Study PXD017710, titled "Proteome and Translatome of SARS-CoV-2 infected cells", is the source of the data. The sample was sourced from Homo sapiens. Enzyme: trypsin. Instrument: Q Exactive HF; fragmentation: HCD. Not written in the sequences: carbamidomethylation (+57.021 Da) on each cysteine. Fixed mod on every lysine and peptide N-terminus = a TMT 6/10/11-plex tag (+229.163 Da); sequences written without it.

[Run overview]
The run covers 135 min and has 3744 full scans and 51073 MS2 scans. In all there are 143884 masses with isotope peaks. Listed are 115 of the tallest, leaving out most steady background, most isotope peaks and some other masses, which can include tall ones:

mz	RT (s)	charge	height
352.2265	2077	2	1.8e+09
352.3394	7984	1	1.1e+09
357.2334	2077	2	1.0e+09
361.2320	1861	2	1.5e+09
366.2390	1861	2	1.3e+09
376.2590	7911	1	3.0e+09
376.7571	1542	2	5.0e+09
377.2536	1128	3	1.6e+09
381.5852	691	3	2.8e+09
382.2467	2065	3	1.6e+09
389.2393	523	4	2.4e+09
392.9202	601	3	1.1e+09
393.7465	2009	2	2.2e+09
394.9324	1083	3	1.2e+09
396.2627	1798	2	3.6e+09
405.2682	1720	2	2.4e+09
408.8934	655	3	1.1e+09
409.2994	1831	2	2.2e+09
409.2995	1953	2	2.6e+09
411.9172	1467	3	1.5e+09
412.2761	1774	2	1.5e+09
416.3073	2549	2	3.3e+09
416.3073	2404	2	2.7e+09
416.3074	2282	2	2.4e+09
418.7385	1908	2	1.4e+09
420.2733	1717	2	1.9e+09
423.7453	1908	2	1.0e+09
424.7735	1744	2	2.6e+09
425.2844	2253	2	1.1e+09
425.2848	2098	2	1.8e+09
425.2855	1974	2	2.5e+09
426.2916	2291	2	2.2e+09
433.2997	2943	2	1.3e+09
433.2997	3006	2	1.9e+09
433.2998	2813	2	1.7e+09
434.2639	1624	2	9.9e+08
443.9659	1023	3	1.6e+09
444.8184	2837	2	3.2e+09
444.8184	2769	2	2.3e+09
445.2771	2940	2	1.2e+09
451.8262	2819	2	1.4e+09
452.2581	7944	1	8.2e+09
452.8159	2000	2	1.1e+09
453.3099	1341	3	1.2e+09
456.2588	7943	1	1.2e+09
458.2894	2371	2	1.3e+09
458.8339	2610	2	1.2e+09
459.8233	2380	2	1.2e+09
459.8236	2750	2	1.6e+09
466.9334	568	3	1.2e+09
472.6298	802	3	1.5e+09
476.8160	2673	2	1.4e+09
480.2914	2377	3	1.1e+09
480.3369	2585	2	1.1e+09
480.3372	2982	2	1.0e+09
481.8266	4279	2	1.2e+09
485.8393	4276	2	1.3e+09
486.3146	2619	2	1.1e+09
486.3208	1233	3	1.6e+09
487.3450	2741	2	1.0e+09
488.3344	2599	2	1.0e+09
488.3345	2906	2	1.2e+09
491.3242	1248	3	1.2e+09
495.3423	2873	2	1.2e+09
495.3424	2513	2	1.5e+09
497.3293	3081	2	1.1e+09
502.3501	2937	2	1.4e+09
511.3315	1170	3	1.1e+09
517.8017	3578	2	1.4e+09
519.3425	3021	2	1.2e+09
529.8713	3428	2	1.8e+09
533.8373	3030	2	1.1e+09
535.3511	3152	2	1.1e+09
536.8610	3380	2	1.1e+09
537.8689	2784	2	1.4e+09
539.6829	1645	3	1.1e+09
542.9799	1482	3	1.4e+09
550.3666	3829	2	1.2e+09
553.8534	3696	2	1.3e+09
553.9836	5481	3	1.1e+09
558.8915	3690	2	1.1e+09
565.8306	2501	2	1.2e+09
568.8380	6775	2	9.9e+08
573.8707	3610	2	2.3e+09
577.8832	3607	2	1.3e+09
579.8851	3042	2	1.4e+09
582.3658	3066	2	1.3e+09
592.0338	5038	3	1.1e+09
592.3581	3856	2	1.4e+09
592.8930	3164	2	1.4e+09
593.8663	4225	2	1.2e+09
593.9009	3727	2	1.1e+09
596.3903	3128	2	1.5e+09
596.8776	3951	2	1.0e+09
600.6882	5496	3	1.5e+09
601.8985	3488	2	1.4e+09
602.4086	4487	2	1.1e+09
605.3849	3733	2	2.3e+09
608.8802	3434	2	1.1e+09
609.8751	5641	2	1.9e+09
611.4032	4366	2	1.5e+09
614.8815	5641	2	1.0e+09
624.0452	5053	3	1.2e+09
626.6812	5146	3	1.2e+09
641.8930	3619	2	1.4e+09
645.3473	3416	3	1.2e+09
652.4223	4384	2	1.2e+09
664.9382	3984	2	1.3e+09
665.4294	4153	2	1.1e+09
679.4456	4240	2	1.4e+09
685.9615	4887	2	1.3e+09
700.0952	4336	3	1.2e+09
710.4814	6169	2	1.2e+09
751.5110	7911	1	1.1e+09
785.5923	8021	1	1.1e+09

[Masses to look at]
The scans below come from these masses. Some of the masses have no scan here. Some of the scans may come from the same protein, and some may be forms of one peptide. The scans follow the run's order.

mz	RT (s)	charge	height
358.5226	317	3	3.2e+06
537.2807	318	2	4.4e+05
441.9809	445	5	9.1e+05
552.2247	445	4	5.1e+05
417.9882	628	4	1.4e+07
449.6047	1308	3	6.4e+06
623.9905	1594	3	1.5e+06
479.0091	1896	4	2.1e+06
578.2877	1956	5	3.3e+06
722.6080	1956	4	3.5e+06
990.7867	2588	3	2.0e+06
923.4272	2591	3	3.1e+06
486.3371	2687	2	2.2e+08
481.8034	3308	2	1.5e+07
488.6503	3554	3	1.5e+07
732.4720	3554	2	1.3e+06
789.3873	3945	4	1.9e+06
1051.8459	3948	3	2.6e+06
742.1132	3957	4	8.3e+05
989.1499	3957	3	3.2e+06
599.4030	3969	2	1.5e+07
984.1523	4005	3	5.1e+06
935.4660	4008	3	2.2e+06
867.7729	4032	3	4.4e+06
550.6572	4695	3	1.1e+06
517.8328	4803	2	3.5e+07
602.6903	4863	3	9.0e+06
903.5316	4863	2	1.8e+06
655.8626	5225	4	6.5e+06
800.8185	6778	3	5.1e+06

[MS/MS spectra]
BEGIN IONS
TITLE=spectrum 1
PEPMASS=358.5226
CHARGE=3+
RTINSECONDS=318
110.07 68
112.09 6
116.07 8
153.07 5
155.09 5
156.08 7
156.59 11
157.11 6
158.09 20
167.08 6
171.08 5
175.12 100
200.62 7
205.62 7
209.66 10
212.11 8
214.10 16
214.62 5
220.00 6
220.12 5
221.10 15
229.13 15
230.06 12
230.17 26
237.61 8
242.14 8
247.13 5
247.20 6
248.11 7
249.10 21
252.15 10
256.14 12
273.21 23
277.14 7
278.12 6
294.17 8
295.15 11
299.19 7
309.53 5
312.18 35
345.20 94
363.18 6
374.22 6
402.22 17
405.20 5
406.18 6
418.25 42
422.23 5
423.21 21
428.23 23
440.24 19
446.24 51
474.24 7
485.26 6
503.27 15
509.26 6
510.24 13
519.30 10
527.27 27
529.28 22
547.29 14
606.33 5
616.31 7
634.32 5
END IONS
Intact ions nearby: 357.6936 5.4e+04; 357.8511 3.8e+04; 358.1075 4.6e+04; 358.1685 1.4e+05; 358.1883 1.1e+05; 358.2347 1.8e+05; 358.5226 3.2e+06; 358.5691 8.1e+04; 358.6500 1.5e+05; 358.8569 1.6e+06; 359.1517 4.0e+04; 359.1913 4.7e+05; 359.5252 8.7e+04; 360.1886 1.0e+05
Peptide call: DTTSQHR - almost certain, 99%
Protein: Death-inducer obliterator 1 (DIDO1, Q9BTC0) (or a close relative)
Assignments: 175.12 y_1+; 312.18 y_2+; 156.59 y_2++; 440.24 y_3+; 527.27 y_4+; 345.20 b_1+; 446.24 b_2+; 547.29 b_3+; 634.32 b_4+; 157.11 y_1-H2O+; 158.09 y_1-NH3+; 294.17 y_2-H2O+; 295.15 y_2-NH3+; 422.23 y_3-H2O+; 423.21 y_3-NH3+; 212.11 y_3-NH3++; 509.26 y_4-H2O+; 510.24 y_4-NH3+; 428.23 b_2-H2O+; 529.28 b_3-H2O+; 616.31 b_4-H2O+; 418.25 a_2+; 519.30 a_3+; 606.33 a_4+; 110.07 immonium H; 112.09 immonium R-NH3; 230.17 tag ion

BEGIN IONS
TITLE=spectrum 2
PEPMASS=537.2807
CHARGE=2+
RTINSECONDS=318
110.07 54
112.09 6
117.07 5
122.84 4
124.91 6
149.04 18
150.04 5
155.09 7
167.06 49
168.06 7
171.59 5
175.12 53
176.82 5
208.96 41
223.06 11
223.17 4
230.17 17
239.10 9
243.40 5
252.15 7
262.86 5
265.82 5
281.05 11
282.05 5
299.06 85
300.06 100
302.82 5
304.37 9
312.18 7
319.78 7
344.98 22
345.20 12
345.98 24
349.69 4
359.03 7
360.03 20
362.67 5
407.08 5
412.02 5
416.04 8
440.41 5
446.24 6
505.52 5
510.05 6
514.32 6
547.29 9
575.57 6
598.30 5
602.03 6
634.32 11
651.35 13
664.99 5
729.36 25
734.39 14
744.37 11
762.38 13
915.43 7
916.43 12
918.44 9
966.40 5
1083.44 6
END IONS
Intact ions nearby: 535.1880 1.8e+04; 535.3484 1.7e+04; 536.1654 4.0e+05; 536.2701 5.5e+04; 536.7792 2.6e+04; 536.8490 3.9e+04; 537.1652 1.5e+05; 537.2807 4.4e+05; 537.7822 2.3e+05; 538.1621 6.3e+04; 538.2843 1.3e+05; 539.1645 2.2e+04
The same neutral mass as scan 1, at another charge and at about the same time. Recurring here: scan 1's b_1+, b_2+, b_3+, b_4+, y_1+ and y_2+.
Peptide call: DTTSQHR - almost certain, 98%
Protein: Death-inducer obliterator 1 (DIDO1, Q9BTC0) (or a close relative)
Assignments: 175.12 y_1+; 312.18 y_2+; 729.36 y_6+; 345.20 b_1+; 446.24 b_2+; 547.29 b_3+; 634.32 b_4+; 762.38 b_5+; 744.37 b_5-H2O+; 734.39 a_5+; 110.07 immonium H; 112.09 immonium R-NH3; 230.17 tag ion

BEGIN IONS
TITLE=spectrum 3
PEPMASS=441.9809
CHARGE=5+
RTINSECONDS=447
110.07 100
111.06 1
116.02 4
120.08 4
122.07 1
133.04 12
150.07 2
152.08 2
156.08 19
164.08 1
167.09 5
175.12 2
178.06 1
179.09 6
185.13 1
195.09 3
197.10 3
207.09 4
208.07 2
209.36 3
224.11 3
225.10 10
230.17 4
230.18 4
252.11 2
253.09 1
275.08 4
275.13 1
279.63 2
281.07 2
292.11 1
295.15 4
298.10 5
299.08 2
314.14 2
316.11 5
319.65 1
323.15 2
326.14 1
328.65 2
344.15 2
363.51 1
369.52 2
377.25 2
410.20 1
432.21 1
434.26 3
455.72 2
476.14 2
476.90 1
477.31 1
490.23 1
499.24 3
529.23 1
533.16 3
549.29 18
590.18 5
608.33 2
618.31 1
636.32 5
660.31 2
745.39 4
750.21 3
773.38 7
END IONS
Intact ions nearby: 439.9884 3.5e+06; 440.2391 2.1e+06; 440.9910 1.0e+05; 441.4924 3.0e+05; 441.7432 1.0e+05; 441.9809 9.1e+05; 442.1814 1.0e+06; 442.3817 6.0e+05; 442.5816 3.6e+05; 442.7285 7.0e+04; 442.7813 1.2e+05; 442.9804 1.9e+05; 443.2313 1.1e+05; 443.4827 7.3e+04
Peptide call: FGDSHHSHAGGHCGGCCH - almost certain, 99%
Protein: N-alpha-acetyltransferase 40 (NAA40, Q86UY6)
Assignments: 156.08 y_1+; 316.11 y_2+; 476.14 y_3+; 533.16 y_4+; 590.18 y_5+; 750.21 y_6+; 434.26 b_2+; 549.29 b_3+; 636.32 b_4+; 773.38 b_5+; 455.72 b_6++; 499.24 b_7++; 660.31 b_11++; 298.10 y_2-H2O+; 618.31 b_4-H2O+; 490.23 b_7-H2O++; 608.33 a_4+; 745.39 a_5+; 167.09 internal GH-CO; 195.09 internal GH; 197.10 internal SH-CO; 207.09 internal SH-H2O; 225.10 internal SH; 252.11 internal GGH; 275.08 internal CGG; 275.13 internal HH; 323.15 internal HAGG; 110.07 immonium H; 120.08 immonium F; 133.04 immonium C(cam); 230.17 tag ion

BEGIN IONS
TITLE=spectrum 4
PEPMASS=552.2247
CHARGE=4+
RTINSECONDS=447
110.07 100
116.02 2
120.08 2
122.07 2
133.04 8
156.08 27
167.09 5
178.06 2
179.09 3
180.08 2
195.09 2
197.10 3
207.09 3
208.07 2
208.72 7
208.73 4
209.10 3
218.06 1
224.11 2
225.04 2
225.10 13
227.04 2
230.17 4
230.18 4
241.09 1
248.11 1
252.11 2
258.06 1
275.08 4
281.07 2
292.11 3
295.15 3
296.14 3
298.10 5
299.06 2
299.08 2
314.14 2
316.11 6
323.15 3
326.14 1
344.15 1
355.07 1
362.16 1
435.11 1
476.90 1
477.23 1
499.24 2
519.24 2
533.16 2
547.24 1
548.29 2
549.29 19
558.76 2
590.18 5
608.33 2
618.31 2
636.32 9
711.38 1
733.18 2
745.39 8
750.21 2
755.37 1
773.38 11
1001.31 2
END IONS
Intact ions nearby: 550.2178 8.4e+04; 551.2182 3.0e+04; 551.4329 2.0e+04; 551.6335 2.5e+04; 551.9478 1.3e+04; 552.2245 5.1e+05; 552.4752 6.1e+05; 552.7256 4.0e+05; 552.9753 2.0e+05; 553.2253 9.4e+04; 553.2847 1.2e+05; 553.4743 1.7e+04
The same neutral mass as scan 3, in a different charge state and at about the same time. The peaks in common include scan 3's b_4+, b_5+, b_7++, y_1+, y_2+, y_4+, y_5+ and y_6+.
Peptide call: FGDSHHSHAGGHCGGCCH - almost certain, 99%
Protein: N-alpha-acetyltransferase 40 (NAA40, Q86UY6)
Assignments: 156.08 y_1+; 316.11 y_2+; 533.16 y_4+; 590.18 y_5+; 750.21 y_6+; 1001.31 y_9+; 549.29 b_3+; 636.32 b_4+; 773.38 b_5+; 499.24 b_7++; 298.10 y_2-H2O+; 618.31 b_4-H2O+; 755.37 b_5-H2O+; 558.76 b_8-H2O++; 608.33 a_4+; 745.39 a_5+; 167.09 internal GH-CO; 195.09 internal GH; 197.10 internal SH-CO; 207.09 internal SH-H2O; 209.10 internal HA; 218.06 internal CG; 225.10 internal SH; 252.11 internal GGH; 275.08 internal CGG; 296.14 internal SHA; 323.15 internal HAGG; 344.15 internal SHH-H2O; 362.16 internal SHH; 435.11 internal CGGC; 110.07 immonium H; 120.08 immonium F; 133.04 immonium C(cam); 230.17 tag ion

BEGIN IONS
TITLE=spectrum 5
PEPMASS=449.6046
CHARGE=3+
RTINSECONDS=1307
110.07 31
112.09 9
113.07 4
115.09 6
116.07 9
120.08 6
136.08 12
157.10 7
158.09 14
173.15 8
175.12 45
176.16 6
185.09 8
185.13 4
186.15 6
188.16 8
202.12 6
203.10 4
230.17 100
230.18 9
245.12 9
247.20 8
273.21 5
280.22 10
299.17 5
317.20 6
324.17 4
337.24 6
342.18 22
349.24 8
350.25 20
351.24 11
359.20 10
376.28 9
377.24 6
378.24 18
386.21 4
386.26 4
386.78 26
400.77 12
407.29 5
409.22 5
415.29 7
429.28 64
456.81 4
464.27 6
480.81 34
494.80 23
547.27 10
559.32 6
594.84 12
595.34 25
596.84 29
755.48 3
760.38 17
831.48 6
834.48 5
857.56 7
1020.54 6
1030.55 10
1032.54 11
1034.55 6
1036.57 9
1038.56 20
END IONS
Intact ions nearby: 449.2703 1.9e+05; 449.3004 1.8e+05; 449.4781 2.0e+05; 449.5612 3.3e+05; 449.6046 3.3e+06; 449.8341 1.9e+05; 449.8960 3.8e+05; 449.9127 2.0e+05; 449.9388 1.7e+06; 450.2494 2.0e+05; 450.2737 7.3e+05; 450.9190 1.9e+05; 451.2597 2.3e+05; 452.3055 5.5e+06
Peptide call: KGGVGMPSR - almost certain, 99%
Protein: Rho guanine nucleotide exchange factor 1 (ARHGEF1, Q92888)
Assignments: 175.12 y_1+; 359.20 y_3+; 547.27 y_5+; 760.38 y_8+; 351.24 b_3++; 400.77 b_4++; 857.56 b_5+; 429.28 b_5++; 494.80 b_6++; 158.09 y_1-NH3+; 245.12 y_2-NH3+; 342.18 y_3-NH3+; 112.09 immonium R-NH3; 230.17 tag ion

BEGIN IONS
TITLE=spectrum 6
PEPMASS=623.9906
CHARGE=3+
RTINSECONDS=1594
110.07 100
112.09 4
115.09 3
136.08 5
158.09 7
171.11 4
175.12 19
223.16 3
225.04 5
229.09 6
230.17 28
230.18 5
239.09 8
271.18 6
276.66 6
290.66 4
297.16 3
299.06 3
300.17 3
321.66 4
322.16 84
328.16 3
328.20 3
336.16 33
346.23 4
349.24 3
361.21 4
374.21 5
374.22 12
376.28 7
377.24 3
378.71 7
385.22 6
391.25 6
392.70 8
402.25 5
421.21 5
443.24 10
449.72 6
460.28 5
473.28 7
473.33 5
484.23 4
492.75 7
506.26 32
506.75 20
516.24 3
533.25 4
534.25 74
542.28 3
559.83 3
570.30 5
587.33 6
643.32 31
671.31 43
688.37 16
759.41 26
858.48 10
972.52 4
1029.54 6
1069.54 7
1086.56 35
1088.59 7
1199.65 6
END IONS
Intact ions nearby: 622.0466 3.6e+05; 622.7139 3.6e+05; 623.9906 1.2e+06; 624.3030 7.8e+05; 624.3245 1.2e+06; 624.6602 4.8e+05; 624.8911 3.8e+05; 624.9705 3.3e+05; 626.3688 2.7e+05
Peptide call: GSCHIGGNVATNAGGLR - almost certain, 99%
Protein: D-2-hydroxyglutarate dehydrogenase, mitochondrial (D2HGDH, Q8N465)
Assignments: 175.12 y_1+; 402.25 y_4+; 473.28 y_5+; 587.33 y_6+; 688.37 y_7+; 759.41 y_8+; 858.48 y_9+; 972.52 y_10+; 1029.54 y_11+; 1086.56 y_12+; 1199.65 y_13+; 374.22 b_2+; 534.25 b_3+; 671.31 b_4+; 336.16 b_4++; 392.70 b_5++; 421.21 b_6++; 449.72 b_7++; 506.75 b_8++; 158.09 y_1-NH3+; 271.18 y_2-NH3+; 328.20 y_3-NH3+; 385.22 y_4-NH3+; 570.30 y_6-NH3+; 1069.54 y_12-NH3+; 516.24 b_3-H2O+; 346.23 a_2+; 506.26 a_3+; 643.32 a_4+; 171.11 internal IG; 229.09 internal GGN; 328.16 internal GGNV; 110.07 immonium H; 112.09 immonium R-NH3; 230.17 tag ion

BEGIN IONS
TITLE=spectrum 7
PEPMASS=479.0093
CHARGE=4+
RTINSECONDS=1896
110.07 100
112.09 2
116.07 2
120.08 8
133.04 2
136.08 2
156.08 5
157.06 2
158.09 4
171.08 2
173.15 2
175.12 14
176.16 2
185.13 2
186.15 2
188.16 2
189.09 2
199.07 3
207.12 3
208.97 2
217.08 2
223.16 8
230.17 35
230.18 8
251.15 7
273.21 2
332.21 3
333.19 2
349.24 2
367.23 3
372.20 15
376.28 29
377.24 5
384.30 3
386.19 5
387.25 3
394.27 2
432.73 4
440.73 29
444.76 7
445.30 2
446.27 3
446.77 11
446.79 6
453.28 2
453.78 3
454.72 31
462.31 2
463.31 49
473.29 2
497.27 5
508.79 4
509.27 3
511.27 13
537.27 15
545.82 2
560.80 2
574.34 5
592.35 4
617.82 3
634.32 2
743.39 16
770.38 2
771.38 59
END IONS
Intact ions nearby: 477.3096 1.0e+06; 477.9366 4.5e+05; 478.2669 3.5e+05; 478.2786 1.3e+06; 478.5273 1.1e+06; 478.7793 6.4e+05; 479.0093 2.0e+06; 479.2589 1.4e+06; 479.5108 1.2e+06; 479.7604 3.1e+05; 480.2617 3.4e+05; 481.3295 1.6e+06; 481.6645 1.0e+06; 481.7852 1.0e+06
Peptide call: FCPHHLVNSESK - almost certain, 99%
Protein: DDB1- and CUL4-associated factor 8 (DCAF8, Q5TAQ9)
Assignments: 376.28 y_1+; 463.31 y_2+; 592.35 y_3+; 377.24 b_1+; 537.27 b_2+; 634.32 b_3+; 771.38 b_4+; 386.19 b_4++; 454.72 b_5++; 511.27 b_6++; 560.80 b_7++; 617.82 b_8++; 445.30 y_2-H2O+; 223.16 y_2-H2O++; 574.34 y_3-H2O+; 349.24 a_1+; 509.27 a_2+; 743.39 a_4+; 189.09 internal SE-CO; 199.07 internal SE-H2O; 217.08 internal SE; 251.15 internal HL; 110.07 immonium H; 120.08 immonium F; 133.04 immonium C(cam); 230.17 tag ion

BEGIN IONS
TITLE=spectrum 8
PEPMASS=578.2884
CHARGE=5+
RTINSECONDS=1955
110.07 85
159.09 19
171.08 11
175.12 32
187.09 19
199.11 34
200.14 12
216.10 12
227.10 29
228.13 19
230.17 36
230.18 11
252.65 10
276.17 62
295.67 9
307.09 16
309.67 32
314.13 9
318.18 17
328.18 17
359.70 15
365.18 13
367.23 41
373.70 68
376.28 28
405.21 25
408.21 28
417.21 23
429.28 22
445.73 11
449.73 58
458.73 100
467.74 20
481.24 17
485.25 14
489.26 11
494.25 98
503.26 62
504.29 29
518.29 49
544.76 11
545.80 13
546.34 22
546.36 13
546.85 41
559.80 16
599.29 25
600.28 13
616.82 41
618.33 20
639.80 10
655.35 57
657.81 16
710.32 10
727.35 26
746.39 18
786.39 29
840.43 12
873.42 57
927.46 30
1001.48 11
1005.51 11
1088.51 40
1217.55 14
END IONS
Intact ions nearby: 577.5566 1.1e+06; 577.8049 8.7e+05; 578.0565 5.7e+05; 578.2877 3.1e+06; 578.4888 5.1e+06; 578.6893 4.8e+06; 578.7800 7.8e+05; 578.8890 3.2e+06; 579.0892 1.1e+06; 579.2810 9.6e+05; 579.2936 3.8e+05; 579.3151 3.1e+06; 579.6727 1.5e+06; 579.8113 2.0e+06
Peptide call: HHNQSTAINLNNPESQSMHLETR - almost certain, 99%
Protein: Eukaryotic translation initiation factor 3 subunit A (EIF3A, Q14152)
Assignments: 175.12 y_1+; 276.17 y_2+; 405.21 y_3+; 518.29 y_4+; 655.35 y_5+; 328.18 y_5++; 786.39 y_6+; 873.42 y_7+; 1001.48 y_8+; 1088.51 y_9+; 544.76 y_9++; 1217.55 y_10+; 657.81 y_11++; 367.23 b_1+; 504.29 b_2+; 252.65 b_2++; 618.33 b_3+; 309.67 b_3++; 746.39 b_4+; 373.70 b_4++; 417.21 b_5++; 467.74 b_6++; 1005.51 b_7+; 503.26 b_7++; 559.80 b_8++; 616.82 b_9++; 600.28 y_10-H2O++; 365.18 b_4-NH3++; 408.21 b_5-H2O++; 458.73 b_6-H2O++; 494.25 b_7-H2O++; 199.11 internal PE-CO; 200.14 internal IN-CO; 216.10 internal QS; 227.10 internal PE; 228.13 internal IN; 314.13 internal PES; 481.24 internal HLET; 110.07 immonium H; 230.17 tag ion

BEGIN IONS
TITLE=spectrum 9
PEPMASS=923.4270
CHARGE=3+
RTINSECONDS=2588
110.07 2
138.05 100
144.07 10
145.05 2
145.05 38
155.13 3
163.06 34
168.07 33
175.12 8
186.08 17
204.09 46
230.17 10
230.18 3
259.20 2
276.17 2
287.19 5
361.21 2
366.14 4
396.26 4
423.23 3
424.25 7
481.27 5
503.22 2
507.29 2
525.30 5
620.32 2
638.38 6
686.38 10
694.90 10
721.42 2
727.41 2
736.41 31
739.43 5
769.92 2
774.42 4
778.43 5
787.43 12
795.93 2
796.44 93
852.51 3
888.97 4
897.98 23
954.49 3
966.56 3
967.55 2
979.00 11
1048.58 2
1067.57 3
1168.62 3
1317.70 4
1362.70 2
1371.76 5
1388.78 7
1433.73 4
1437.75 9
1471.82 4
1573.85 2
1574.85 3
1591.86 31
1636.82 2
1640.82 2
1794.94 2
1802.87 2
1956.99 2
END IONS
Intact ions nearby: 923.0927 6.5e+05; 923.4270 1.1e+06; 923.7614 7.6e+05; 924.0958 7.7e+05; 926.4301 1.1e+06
Peptide call: GHTLTLN(+1378.48)FTR as its M+1 isotope - highly likely, 90%
Protein: Lysosome-associated membrane glycoprotein 1 (LAMP1, P11279)
Assignments: 175.12 y_1+; 276.17 y_2+; 423.23 y_3+; 287.19 b_1+; 424.25 b_2+; 525.30 b_3+; 638.38 b_4+; 739.43 b_5+; 852.51 b_6+; 966.56 b_7+; 507.29 b_3-H2O+; 721.42 b_5-H2O+; 361.21 b_5-H2O++; 259.20 a_1+; 396.26 a_2+; 138.05 HexNAc fragment oxonium; 144.07 HexNAc fragment oxonium; 168.07 HexNAc-2H2O oxonium; 186.08 HexNAc-H2O oxonium; 204.09 HexNAc oxonium; 366.14 HexHexNAc oxonium; 694.90 Y0++; 796.44 Y1++; 897.98 Y2++; 979.00 Y3++; 1388.78 Y0+; 1591.86 Y1+; 1794.94 Y2+; 1956.99 Y3+; 110.07 immonium H; 230.17 tag ion

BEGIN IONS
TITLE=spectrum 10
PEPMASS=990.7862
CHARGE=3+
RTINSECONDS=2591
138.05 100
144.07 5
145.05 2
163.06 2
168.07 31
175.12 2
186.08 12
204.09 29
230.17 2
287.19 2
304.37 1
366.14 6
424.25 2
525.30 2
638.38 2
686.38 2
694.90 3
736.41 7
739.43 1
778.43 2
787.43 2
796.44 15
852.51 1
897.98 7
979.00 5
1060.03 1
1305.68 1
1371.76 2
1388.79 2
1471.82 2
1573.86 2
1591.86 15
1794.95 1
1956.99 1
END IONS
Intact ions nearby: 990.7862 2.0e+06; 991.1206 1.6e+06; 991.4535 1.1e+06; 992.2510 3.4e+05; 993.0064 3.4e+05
Peptide call: GHTLTLN(+1581.56)FTR - highly likely, 90%
Protein: Lysosome-associated membrane glycoprotein 1 (LAMP1, P11279)
Assignments: 175.12 y_1+; 287.19 b_1+; 424.25 b_2+; 525.30 b_3+; 638.38 b_4+; 739.43 b_5+; 852.51 b_6+; 138.05 HexNAc fragment oxonium; 144.07 HexNAc fragment oxonium; 168.07 HexNAc-2H2O oxonium; 186.08 HexNAc-H2O oxonium; 204.09 HexNAc oxonium; 366.14 HexHexNAc oxonium; 694.90 Y0++; 796.44 Y1++; 897.98 Y2++; 979.00 Y3++; 1060.03 Y4++; 1388.79 Y0+; 1591.86 Y1+; 1794.95 Y2+; 1956.99 Y3+; 230.17 tag ion

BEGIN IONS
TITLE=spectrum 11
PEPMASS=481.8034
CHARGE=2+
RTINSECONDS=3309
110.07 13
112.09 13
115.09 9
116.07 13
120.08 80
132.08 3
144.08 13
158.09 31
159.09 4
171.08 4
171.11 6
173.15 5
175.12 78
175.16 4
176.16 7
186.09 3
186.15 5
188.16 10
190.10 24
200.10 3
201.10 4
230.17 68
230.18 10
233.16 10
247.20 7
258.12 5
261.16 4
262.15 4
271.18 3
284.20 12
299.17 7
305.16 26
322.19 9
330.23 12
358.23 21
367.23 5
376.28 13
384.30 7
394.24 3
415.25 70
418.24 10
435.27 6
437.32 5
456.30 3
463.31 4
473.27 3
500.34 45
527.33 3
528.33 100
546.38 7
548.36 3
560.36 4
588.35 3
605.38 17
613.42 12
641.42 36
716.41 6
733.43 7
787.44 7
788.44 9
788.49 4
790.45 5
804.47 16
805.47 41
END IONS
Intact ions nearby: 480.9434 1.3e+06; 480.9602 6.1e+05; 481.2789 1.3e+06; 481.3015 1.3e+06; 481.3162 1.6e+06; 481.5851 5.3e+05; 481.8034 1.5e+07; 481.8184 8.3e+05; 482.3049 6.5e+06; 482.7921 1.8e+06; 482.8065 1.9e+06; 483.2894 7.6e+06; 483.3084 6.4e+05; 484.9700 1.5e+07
Peptide call: GALGLFR - about even, 40%; alternatively GLAGLFR - less likely, 15%
The order of two neighbouring residues is in doubt.
Assignments, assuming the first: 175.12 y_1+; 322.19 y_2+; 435.27 y_3+; 605.38 y_5+; 358.23 b_2+; 528.33 b_4+; 641.42 b_5+; 788.49 b_6+; 158.09 y_1-NH3+; 305.16 y_2-NH3+; 418.24 y_3-NH3+; 588.35 y_5-NH3+; 330.23 a_2+; 500.34 a_4+; 613.42 a_5+; 171.11 internal LG; 233.16 internal LF-CO; 261.16 internal LF; 284.20 internal LGL; 112.09 immonium R-NH3; 120.08 immonium F; 230.17 tag ion

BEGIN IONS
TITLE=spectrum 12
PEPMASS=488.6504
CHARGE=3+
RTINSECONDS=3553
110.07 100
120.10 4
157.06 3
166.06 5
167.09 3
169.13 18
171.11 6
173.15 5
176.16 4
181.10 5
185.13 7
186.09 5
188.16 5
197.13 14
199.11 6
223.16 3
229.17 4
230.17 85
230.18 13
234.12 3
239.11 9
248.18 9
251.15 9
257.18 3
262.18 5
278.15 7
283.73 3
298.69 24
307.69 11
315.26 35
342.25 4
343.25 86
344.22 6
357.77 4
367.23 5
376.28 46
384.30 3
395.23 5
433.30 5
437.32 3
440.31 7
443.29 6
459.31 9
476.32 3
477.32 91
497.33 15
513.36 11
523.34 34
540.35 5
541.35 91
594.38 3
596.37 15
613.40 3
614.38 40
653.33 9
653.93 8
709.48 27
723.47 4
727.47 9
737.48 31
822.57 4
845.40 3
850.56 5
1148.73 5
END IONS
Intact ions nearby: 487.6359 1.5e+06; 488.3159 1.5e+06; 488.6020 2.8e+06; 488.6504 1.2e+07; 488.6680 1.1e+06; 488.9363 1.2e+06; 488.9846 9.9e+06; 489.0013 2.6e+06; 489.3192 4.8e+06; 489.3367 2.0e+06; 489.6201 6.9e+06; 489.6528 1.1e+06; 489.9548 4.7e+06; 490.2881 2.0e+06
Peptide call: IPTPVIHTK - almost certain, 99%
Protein: Creatine kinase U-type, mitochondrial (CKMT1A, P12532)
Assignments: 376.28 y_1+; 477.32 y_2+; 614.38 y_3+; 307.69 y_3++; 727.47 y_4+; 343.25 b_1+; 440.31 b_2+; 541.35 b_3+; 737.48 b_5+; 850.56 b_6+; 459.31 y_2-H2O+; 596.37 y_3-H2O+; 298.69 y_3-H2O++; 523.34 b_3-H2O+; 315.26 a_1+; 513.36 a_3+; 709.48 a_5+; 822.57 a_6+; 169.13 internal PV-CO; 171.11 internal PT-CO; 181.10 internal PT-H2O; 197.13 internal PV; 199.11 internal PT; 223.16 internal IH-CO; 239.11 internal HT; 251.15 internal IH; 395.23 internal PTPV; 110.07 immonium H; 230.17 tag ion

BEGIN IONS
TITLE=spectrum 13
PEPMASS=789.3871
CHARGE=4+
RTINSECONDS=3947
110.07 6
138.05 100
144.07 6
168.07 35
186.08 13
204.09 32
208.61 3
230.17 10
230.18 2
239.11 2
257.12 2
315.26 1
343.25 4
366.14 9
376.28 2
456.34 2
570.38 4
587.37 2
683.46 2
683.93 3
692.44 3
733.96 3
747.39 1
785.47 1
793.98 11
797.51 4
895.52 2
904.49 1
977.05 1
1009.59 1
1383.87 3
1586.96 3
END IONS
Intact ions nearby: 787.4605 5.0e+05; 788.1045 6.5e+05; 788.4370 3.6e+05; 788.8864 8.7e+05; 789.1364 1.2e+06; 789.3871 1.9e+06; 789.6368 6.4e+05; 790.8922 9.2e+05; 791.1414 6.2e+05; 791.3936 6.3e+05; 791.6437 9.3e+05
Peptide call: LLNINPNK, glycosylated (about 1769 Da of glycan, composition uncertain), taking the precursor as the M+2 isotope peak - highly likely, 90%
Protein: Lysosome-associated membrane glycoprotein 1 (LAMP1, P11279)
Assignments: 376.28 y_1+; 587.37 y_3+; 343.25 b_1+; 456.34 b_2+; 570.38 b_3+; 683.46 b_4+; 797.51 b_5+; 315.26 a_1+; 138.05 HexNAc fragment oxonium; 144.07 HexNAc fragment oxonium; 168.07 HexNAc-2H2O oxonium; 186.08 HexNAc-H2O oxonium; 204.09 HexNAc oxonium; 366.14 HexHexNAc oxonium; 692.44 Y0++; 793.98 Y1++; 895.52 Y2++; 1383.87 Y0+; 1586.96 Y1+; 230.17 tag ion

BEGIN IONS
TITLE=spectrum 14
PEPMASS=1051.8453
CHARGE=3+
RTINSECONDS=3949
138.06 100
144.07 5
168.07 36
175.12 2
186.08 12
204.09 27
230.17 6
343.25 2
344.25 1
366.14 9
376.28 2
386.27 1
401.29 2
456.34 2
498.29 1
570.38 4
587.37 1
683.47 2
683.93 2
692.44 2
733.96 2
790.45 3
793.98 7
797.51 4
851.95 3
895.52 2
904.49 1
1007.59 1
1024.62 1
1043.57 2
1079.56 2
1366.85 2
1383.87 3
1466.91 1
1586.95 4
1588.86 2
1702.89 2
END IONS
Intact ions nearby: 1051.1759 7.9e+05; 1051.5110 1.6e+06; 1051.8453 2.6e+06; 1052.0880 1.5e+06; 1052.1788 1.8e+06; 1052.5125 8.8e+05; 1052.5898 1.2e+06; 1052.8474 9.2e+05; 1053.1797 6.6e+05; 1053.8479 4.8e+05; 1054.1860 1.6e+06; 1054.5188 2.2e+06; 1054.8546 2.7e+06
Peptide call: LLNINPNK plus an N-glycan near 1769 Da; its composition is open, taking the precursor as the M+1 isotope peak - highly likely, 90%
Protein: Lysosome-associated membrane glycoprotein 1 (LAMP1, P11279)
Assignments: 376.28 y_1+; 587.37 y_3+; 343.25 b_1+; 456.34 b_2+; 570.38 b_3+; 683.47 b_4+; 797.51 b_5+; 138.06 HexNAc fragment oxonium; 144.07 HexNAc fragment oxonium; 168.07 HexNAc-2H2O oxonium; 186.08 HexNAc-H2O oxonium; 204.09 HexNAc oxonium; 366.14 HexHexNAc oxonium; 692.44 Y0++; 793.98 Y1++; 895.52 Y2++; 1383.87 Y0+; 1586.95 Y1+; 230.17 tag ion

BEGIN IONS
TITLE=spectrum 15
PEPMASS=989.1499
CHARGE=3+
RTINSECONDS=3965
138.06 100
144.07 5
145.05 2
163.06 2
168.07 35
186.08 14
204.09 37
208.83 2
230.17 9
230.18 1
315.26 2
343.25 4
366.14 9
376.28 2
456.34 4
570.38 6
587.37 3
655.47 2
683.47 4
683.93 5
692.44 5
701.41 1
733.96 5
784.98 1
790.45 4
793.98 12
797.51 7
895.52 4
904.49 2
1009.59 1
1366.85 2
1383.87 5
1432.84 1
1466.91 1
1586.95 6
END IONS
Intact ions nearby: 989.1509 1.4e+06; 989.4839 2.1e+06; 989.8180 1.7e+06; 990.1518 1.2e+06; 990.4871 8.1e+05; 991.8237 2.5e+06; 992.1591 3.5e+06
Peptide call: LLNINPN(+1581.56)K - highly likely, 90%
Protein: Lysosome-associated membrane glycoprotein 1 (LAMP1, P11279)
Assignments: 376.28 y_1+; 587.37 y_3+; 701.41 y_4+; 343.25 b_1+; 456.34 b_2+; 570.38 b_3+; 683.47 b_4+; 797.51 b_5+; 315.26 a_1+; 655.47 a_4+; 138.06 HexNAc fragment oxonium; 144.07 HexNAc fragment oxonium; 168.07 HexNAc-2H2O oxonium; 186.08 HexNAc-H2O oxonium; 204.09 HexNAc oxonium; 366.14 HexHexNAc oxonium; 692.44 Y0++; 793.98 Y1++; 895.52 Y2++; 1383.87 Y0+; 1586.95 Y1+; 230.17 tag ion

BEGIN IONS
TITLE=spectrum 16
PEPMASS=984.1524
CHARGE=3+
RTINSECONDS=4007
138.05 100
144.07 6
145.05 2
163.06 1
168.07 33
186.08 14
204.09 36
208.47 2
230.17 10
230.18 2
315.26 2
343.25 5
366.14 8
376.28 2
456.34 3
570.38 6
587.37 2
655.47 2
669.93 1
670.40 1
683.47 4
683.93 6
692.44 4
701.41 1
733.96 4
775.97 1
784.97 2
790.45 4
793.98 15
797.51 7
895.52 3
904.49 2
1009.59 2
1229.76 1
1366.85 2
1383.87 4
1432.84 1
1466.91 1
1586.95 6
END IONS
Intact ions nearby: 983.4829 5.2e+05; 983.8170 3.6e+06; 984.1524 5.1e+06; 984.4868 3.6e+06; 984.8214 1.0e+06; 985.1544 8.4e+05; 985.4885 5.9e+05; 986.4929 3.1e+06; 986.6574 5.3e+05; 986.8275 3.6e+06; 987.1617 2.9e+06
Peptide call: LLNINPNK with an N-glycan of about 1566 Da, composition not settled, taking the precursor as the M+1 isotope peak - highly likely, 90%
Protein: Lysosome-associated membrane glycoprotein 1 (LAMP1, P11279)
Assignments: 376.28 y_1+; 587.37 y_3+; 701.41 y_4+; 343.25 b_1+; 456.34 b_2+; 570.38 b_3+; 683.47 b_4+; 797.51 b_5+; 315.26 a_1+; 655.47 a_4+; 138.05 HexNAc fragment oxonium; 144.07 HexNAc fragment oxonium; 168.07 HexNAc-2H2O oxonium; 186.08 HexNAc-H2O oxonium; 204.09 HexNAc oxonium; 366.14 HexHexNAc oxonium; 692.44 Y0++; 793.98 Y1++; 895.52 Y2++; 1383.87 Y0+; 1586.95 Y1+; 230.17 tag ion

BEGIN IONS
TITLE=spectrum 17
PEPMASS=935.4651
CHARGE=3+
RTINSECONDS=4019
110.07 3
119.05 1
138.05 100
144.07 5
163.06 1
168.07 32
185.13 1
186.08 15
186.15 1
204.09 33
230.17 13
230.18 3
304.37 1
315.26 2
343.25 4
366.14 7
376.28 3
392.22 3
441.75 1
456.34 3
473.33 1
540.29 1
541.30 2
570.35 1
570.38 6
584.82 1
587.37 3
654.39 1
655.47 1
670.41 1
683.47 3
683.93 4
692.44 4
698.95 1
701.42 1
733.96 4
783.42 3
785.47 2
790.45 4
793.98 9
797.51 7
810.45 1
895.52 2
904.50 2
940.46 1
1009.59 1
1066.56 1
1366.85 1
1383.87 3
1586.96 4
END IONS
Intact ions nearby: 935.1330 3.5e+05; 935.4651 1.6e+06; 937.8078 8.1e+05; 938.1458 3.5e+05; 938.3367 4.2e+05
Peptide call: LLNINPN(+1419.50)K as its M+1 isotope - highly likely, 90%
Protein: Lysosome-associated membrane glycoprotein 1 (LAMP1, P11279)
Assignments: 376.28 y_1+; 587.37 y_3+; 701.42 y_4+; 343.25 b_1+; 456.34 b_2+; 570.38 b_3+; 683.47 b_4+; 797.51 b_5+; 570.35 y_3-NH3+; 315.26 a_1+; 655.47 a_4+; 138.05 HexNAc fragment oxonium; 144.07 HexNAc fragment oxonium; 168.07 HexNAc-2H2O oxonium; 186.08 HexNAc-H2O oxonium; 204.09 HexNAc oxonium; 366.14 HexHexNAc oxonium; 692.44 Y0++; 793.98 Y1++; 895.52 Y2++; 1383.87 Y0+; 1586.96 Y1+; 230.17 tag ion

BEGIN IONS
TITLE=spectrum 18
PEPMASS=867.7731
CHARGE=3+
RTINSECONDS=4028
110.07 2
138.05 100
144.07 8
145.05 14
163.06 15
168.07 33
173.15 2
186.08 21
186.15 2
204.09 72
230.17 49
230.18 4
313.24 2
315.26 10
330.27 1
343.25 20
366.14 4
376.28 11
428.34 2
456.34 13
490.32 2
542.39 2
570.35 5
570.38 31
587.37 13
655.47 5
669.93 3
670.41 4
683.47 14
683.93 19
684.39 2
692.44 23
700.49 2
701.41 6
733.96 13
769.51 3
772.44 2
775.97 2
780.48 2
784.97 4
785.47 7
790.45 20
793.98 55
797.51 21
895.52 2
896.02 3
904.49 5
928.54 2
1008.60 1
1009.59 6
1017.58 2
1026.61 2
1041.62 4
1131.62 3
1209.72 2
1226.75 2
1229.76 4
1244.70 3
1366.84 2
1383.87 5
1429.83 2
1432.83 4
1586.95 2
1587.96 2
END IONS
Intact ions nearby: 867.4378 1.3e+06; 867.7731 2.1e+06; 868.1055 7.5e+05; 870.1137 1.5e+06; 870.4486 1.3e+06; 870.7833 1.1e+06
Peptide call: LLNINPN(+1216.42)K as its M+1 isotope - highly likely, 90%
Protein: Lysosome-associated membrane glycoprotein 1 (LAMP1, P11279)
Assignments: 376.28 y_1+; 490.32 y_2+; 587.37 y_3+; 701.41 y_4+; 928.54 y_6+; 1041.62 y_7+; 343.25 b_1+; 456.34 b_2+; 570.38 b_3+; 683.47 b_4+; 797.51 b_5+; 1008.60 b_7+; 570.35 y_3-NH3+; 684.39 y_4-NH3+; 780.48 b_5-NH3+; 315.26 a_1+; 428.34 a_2+; 542.39 a_3+; 655.47 a_4+; 769.51 a_5+; 138.05 HexNAc fragment oxonium; 144.07 HexNAc fragment oxonium; 168.07 HexNAc-2H2O oxonium; 186.08 HexNAc-H2O oxonium; 204.09 HexNAc oxonium; 366.14 HexHexNAc oxonium; 692.44 Y0++; 793.98 Y1++; 895.52 Y2++; 1383.87 Y0+; 1586.95 Y1+; 230.17 tag ion; 896.02 Y2++ M+1; 1587.96 Y1+ M+1

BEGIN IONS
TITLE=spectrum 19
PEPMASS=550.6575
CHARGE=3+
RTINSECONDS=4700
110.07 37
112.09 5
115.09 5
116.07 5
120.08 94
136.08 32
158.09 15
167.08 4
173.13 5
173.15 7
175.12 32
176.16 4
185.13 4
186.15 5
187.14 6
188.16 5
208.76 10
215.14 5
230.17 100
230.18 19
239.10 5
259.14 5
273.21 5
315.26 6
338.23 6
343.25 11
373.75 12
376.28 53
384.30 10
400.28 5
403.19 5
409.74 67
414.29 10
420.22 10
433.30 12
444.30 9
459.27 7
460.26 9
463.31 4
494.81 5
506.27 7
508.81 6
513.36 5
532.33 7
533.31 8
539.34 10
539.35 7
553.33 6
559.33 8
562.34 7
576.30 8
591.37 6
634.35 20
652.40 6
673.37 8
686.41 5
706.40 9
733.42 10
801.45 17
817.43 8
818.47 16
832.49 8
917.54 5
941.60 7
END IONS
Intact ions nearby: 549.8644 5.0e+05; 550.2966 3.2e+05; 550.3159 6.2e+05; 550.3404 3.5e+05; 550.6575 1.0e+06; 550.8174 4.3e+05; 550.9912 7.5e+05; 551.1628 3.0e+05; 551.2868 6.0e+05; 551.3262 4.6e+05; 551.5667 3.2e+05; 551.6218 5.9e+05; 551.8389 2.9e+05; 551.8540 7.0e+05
Peptide call: RIGFDVVTLSGTR - almost certain, 99%
Protein: Cancer-related nucleoside-triphosphatase (NTPCR, Q9BSD7)
Assignments: 175.12 y_1+; 420.22 y_4+; 533.31 y_5+; 634.35 y_6+; 733.42 y_7+; 832.49 y_8+; 576.30 y_11++; 818.47 b_5+; 409.74 b_5++; 917.54 b_6+; 459.27 b_6++; 508.81 b_7++; 559.33 b_8++; 158.09 y_1-NH3+; 259.14 y_2-NH3+; 403.19 y_4-NH3+; 539.35 b_3-NH3+; 801.45 b_5-NH3+; 187.14 internal TL-CO; 215.14 internal TL; 112.09 immonium R-NH3; 120.08 immonium F; 230.17 tag ion

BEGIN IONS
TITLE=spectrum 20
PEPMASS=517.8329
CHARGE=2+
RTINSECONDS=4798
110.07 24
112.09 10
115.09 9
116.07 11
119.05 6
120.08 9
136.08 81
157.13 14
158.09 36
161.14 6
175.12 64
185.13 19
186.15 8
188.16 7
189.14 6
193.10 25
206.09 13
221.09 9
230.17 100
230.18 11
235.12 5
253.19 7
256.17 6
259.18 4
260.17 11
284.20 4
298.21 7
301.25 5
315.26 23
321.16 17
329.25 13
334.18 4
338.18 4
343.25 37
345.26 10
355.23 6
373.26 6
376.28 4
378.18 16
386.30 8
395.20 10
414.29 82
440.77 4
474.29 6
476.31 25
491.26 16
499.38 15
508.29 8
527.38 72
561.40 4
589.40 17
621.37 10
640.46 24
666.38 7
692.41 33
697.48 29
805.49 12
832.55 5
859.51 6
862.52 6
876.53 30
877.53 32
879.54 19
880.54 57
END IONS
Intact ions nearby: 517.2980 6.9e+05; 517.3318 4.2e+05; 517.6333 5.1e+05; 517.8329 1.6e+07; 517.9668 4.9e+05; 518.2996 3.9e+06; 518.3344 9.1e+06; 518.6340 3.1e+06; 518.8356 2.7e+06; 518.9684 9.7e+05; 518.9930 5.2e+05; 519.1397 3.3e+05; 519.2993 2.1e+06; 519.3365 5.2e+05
Peptide call: IAILGYR - almost certain, 99%
Protein: GTP-binding protein Rheb (RHEB, Q15382)
Assignments: 175.12 y_1+; 338.18 y_2+; 395.20 y_3+; 508.29 y_4+; 621.37 y_5+; 692.41 y_6+; 343.25 b_1+; 414.29 b_2+; 527.38 b_3+; 640.46 b_4+; 697.48 b_5+; 158.09 y_1-NH3+; 321.16 y_2-NH3+; 378.18 y_3-NH3+; 491.26 y_4-NH3+; 315.26 a_1+; 386.30 a_2+; 499.38 a_3+; 157.13 internal AI-CO; 185.13 internal AI; 193.10 internal GY-CO; 221.09 internal GY; 284.20 internal ILG; 298.21 internal AIL; 334.18 internal LGY; 355.23 internal AILG; 112.09 immonium R-NH3; 136.08 immonium Y; 230.17 tag ion

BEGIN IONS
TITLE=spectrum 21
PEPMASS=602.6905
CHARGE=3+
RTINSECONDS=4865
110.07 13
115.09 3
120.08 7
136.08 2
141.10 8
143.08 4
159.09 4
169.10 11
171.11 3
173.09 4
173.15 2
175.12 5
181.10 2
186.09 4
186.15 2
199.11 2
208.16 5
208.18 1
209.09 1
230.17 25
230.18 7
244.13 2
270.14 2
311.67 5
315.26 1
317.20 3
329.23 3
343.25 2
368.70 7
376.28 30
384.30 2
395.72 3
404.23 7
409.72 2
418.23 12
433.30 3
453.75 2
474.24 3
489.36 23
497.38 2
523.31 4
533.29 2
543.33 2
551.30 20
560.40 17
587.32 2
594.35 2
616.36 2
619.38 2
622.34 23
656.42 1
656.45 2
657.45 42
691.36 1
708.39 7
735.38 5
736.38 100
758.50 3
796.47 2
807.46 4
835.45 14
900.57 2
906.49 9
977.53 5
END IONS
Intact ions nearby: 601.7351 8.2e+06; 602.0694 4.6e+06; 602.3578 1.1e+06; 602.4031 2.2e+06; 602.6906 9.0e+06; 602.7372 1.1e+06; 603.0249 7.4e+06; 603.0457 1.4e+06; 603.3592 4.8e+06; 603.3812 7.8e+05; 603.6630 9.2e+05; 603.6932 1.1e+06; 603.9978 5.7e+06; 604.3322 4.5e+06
Peptide call: SSFANVAAATPAIK - almost certain, 99%
Protein: Death-inducer obliterator 1 (DIDO1, Q9BTC0)
Assignments: 376.28 y_1+; 489.36 y_2+; 560.40 y_3+; 657.45 y_4+; 329.23 y_4++; 758.50 y_5+; 900.57 y_7+; 317.20 b_1+; 404.23 b_2+; 551.30 b_3+; 622.34 b_4+; 736.38 b_5+; 835.45 b_6+; 906.49 b_7+; 977.53 b_8+; 619.38 y_11-H2O++; 533.29 b_3-H2O+; 523.31 a_3+; 594.35 a_4+; 708.39 a_5+; 807.46 a_6+; 115.09 internal AA-CO; 141.10 internal PA-CO; 143.08 internal AA; 169.10 internal PA; 171.11 internal VA; 173.09 internal AT; 181.10 internal TP-H2O; 186.09 internal AN; 199.11 internal TP; 244.13 internal AAT; 270.14 internal ATP; 120.08 immonium F; 230.17 tag ion

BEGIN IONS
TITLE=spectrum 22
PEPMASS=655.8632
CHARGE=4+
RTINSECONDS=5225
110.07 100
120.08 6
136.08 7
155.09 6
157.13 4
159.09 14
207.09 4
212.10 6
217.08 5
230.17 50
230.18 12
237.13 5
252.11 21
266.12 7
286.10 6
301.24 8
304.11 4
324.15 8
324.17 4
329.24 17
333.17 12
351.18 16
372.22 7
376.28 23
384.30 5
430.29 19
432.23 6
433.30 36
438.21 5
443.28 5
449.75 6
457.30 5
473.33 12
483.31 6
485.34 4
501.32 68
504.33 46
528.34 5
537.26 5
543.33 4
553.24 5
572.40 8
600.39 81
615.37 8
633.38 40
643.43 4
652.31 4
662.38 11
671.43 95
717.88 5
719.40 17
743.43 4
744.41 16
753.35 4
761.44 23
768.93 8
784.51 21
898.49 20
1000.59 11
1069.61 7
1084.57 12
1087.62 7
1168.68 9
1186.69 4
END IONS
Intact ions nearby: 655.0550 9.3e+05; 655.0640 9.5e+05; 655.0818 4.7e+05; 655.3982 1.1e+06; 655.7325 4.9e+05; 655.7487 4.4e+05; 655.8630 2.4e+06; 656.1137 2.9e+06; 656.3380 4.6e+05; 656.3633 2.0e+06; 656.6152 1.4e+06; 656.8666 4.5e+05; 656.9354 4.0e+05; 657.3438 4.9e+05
Peptide call: VTAVALTDSVHNVWHQEAGK - almost certain, 99%
Protein: Cotranscriptional regulator ARB2A (ARB2A, Q8WUF8)
Assignments: 376.28 y_1+; 433.30 y_2+; 504.33 y_3+; 633.38 y_4+; 761.44 y_5+; 898.49 y_6+; 449.75 y_6++; 1084.57 y_7+; 717.88 y_10++; 329.24 b_1+; 430.29 b_2+; 501.32 b_3+; 600.39 b_4+; 671.43 b_5+; 784.51 b_6+; 1000.59 b_8+; 1087.62 b_9+; 1186.69 b_10+; 662.38 b_11++; 719.40 b_12++; 768.93 b_13++; 615.37 y_4-H2O+; 743.43 y_5-H2O+; 744.41 y_5-NH3+; 372.22 y_5-H2O++; 483.31 b_3-H2O+; 1069.61 b_9-H2O+; 1168.68 b_10-H2O+; 301.24 a_1+; 473.33 a_3+; 572.40 a_4+; 643.43 a_5+; 217.08 internal TD; 237.13 internal VH; 252.11 internal HN; 266.12 internal HQ; 286.10 internal TDS-H2O; 304.11 internal TDS; 324.15 internal WH; 324.17 internal SVH; 351.18 internal VHN; 438.21 internal SVHN; 537.26 internal HNVW; 110.07 immonium H; 159.09 immonium W; 230.17 tag ion

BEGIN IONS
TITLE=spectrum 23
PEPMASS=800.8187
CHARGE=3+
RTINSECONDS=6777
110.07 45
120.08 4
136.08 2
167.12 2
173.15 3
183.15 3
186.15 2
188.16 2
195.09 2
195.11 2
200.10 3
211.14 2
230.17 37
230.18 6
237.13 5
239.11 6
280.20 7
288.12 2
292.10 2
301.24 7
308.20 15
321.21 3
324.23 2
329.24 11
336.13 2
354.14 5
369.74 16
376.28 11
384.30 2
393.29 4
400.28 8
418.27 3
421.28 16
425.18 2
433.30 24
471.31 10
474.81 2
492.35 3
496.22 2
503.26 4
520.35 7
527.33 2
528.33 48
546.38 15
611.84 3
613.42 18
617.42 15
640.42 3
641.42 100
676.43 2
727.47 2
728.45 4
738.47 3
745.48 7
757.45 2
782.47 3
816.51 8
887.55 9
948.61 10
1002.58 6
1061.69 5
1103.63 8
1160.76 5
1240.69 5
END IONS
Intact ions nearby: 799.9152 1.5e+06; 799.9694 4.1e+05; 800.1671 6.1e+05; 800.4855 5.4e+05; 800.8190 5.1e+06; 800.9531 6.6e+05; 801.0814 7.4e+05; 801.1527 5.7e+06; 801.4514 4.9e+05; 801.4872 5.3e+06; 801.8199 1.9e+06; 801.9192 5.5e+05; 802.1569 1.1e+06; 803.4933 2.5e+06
Peptide call: VAAGLPPILVHTDAAQALGK - almost certain, 99%
Protein: Selenocysteine lyase (SCLY, Q96I15)
Assignments: 376.28 y_1+; 433.30 y_2+; 546.38 y_3+; 617.42 y_4+; 745.48 y_5+; 816.51 y_6+; 887.55 y_7+; 1002.58 y_8+; 1103.63 y_9+; 1240.69 y_10+; 329.24 b_1+; 400.28 b_2+; 471.31 b_3+; 528.33 b_4+; 641.42 b_5+; 738.47 b_6+; 948.61 b_8+; 1061.69 b_9+; 1160.76 b_10+; 757.45 b_13++; 728.45 y_5-NH3+; 611.84 y_10-H2O++; 301.24 a_1+; 613.42 a_5+; 167.12 internal PP-CO; 183.15 internal LP-CO; 195.11 internal PP; 200.10 internal AQ; 211.14 internal LP; 237.13 internal VH; 239.11 internal HT; 288.12 internal TDA; 308.20 internal LPP; 324.23 internal PIL; 336.13 internal HTD-H2O; 354.14 internal HTD; 421.28 internal LPPI; 425.18 internal HTDA; 520.35 internal PPILV; 110.07 immonium H; 230.17 tag ion

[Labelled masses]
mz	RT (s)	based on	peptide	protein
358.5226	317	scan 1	DTTSQHR	DIDO1 (or a close relative)
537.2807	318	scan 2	DTTSQHR	DIDO1 (or a close relative)
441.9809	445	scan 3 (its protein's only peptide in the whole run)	FGDSHHSHAGGHCGGCCH	NAA40 (rests on one peptide)
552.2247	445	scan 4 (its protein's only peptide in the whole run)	FGDSHHSHAGGHCGGCCH	NAA40 (rests on one peptide)
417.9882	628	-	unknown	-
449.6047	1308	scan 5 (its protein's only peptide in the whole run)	KGGVGMPSR	ARHGEF1 (rests on one peptide)
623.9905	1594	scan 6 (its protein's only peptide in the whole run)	GSCHIGGNVATNAGGLR	D2HGDH (rests on one peptide)
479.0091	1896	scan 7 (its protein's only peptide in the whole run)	FCPHHLVNSESK	DCAF8 (rests on one peptide)
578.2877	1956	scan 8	HHNQSTAINLNNPESQSMHLETR	EIF3A
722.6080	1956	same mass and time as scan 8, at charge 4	HHNQSTAINLNNPESQSMHLETR	EIF3A
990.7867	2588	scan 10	GHTLTLN(+1581.56)FTR	LAMP1
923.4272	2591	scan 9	GHTLTLN(+1378.48)FTR as its M+1 isotope	LAMP1
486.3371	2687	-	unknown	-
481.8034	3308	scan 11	GALGLFR (only a guess)	-
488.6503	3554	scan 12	IPTPVIHTK	CKMT1A
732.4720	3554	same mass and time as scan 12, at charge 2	IPTPVIHTK	CKMT1A
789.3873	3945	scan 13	LLNINPNK carrying about 1769 Da of N-glycan of unsettled composition, taking the precursor as the M+2 isotope peak	LAMP1
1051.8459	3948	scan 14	LLNINPNK with an N-glycan of about 1769 Da, composition not settled, taking the precursor as the M+1 isotope peak	LAMP1
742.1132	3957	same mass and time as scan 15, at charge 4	LLNINPN(+1581.56)K	LAMP1
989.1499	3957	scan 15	LLNINPN(+1581.56)K	LAMP1
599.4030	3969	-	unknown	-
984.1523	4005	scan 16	LLNINPNK plus an N-glycan near 1566 Da; its composition is open, taking the precursor as the M+1 isotope peak	LAMP1
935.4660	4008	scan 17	LLNINPN(+1419.50)K as its M+1 isotope	LAMP1
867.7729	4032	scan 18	LLNINPN(+1216.42)K as its M+1 isotope	LAMP1
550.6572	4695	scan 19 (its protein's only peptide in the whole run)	RIGFDVVTLSGTR	NTPCR (rests on one peptide)
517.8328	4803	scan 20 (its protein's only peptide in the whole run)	IAILGYR	RHEB (rests on one peptide)
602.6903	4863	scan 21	SSFANVAAATPAIK	DIDO1
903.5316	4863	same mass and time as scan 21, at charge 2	SSFANVAAATPAIK	DIDO1
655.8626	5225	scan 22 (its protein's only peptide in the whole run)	VTAVALTDSVHNVWHQEAGK	ARB2A (rests on one peptide)
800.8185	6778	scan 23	VAAGLPPILVHTDAAQALGK	SCLY

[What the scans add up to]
- Scans 1, 2 and 21: 2 peptides of Death-inducer obliterator 1 (DIDO1, Q9BTC0). These scans cover residues 571-584 and 839-845 of its 2240 residues. 1 of the peptides could also come from a close relative.
- Scans 9, 10, 13, 14, 15, 16, 17 and 18: 2 peptides of Lysosome-associated membrane glycoprotein 1 (LAMP1, P11279). These scans cover residues 97-106 and 255-262 of its 417 residues.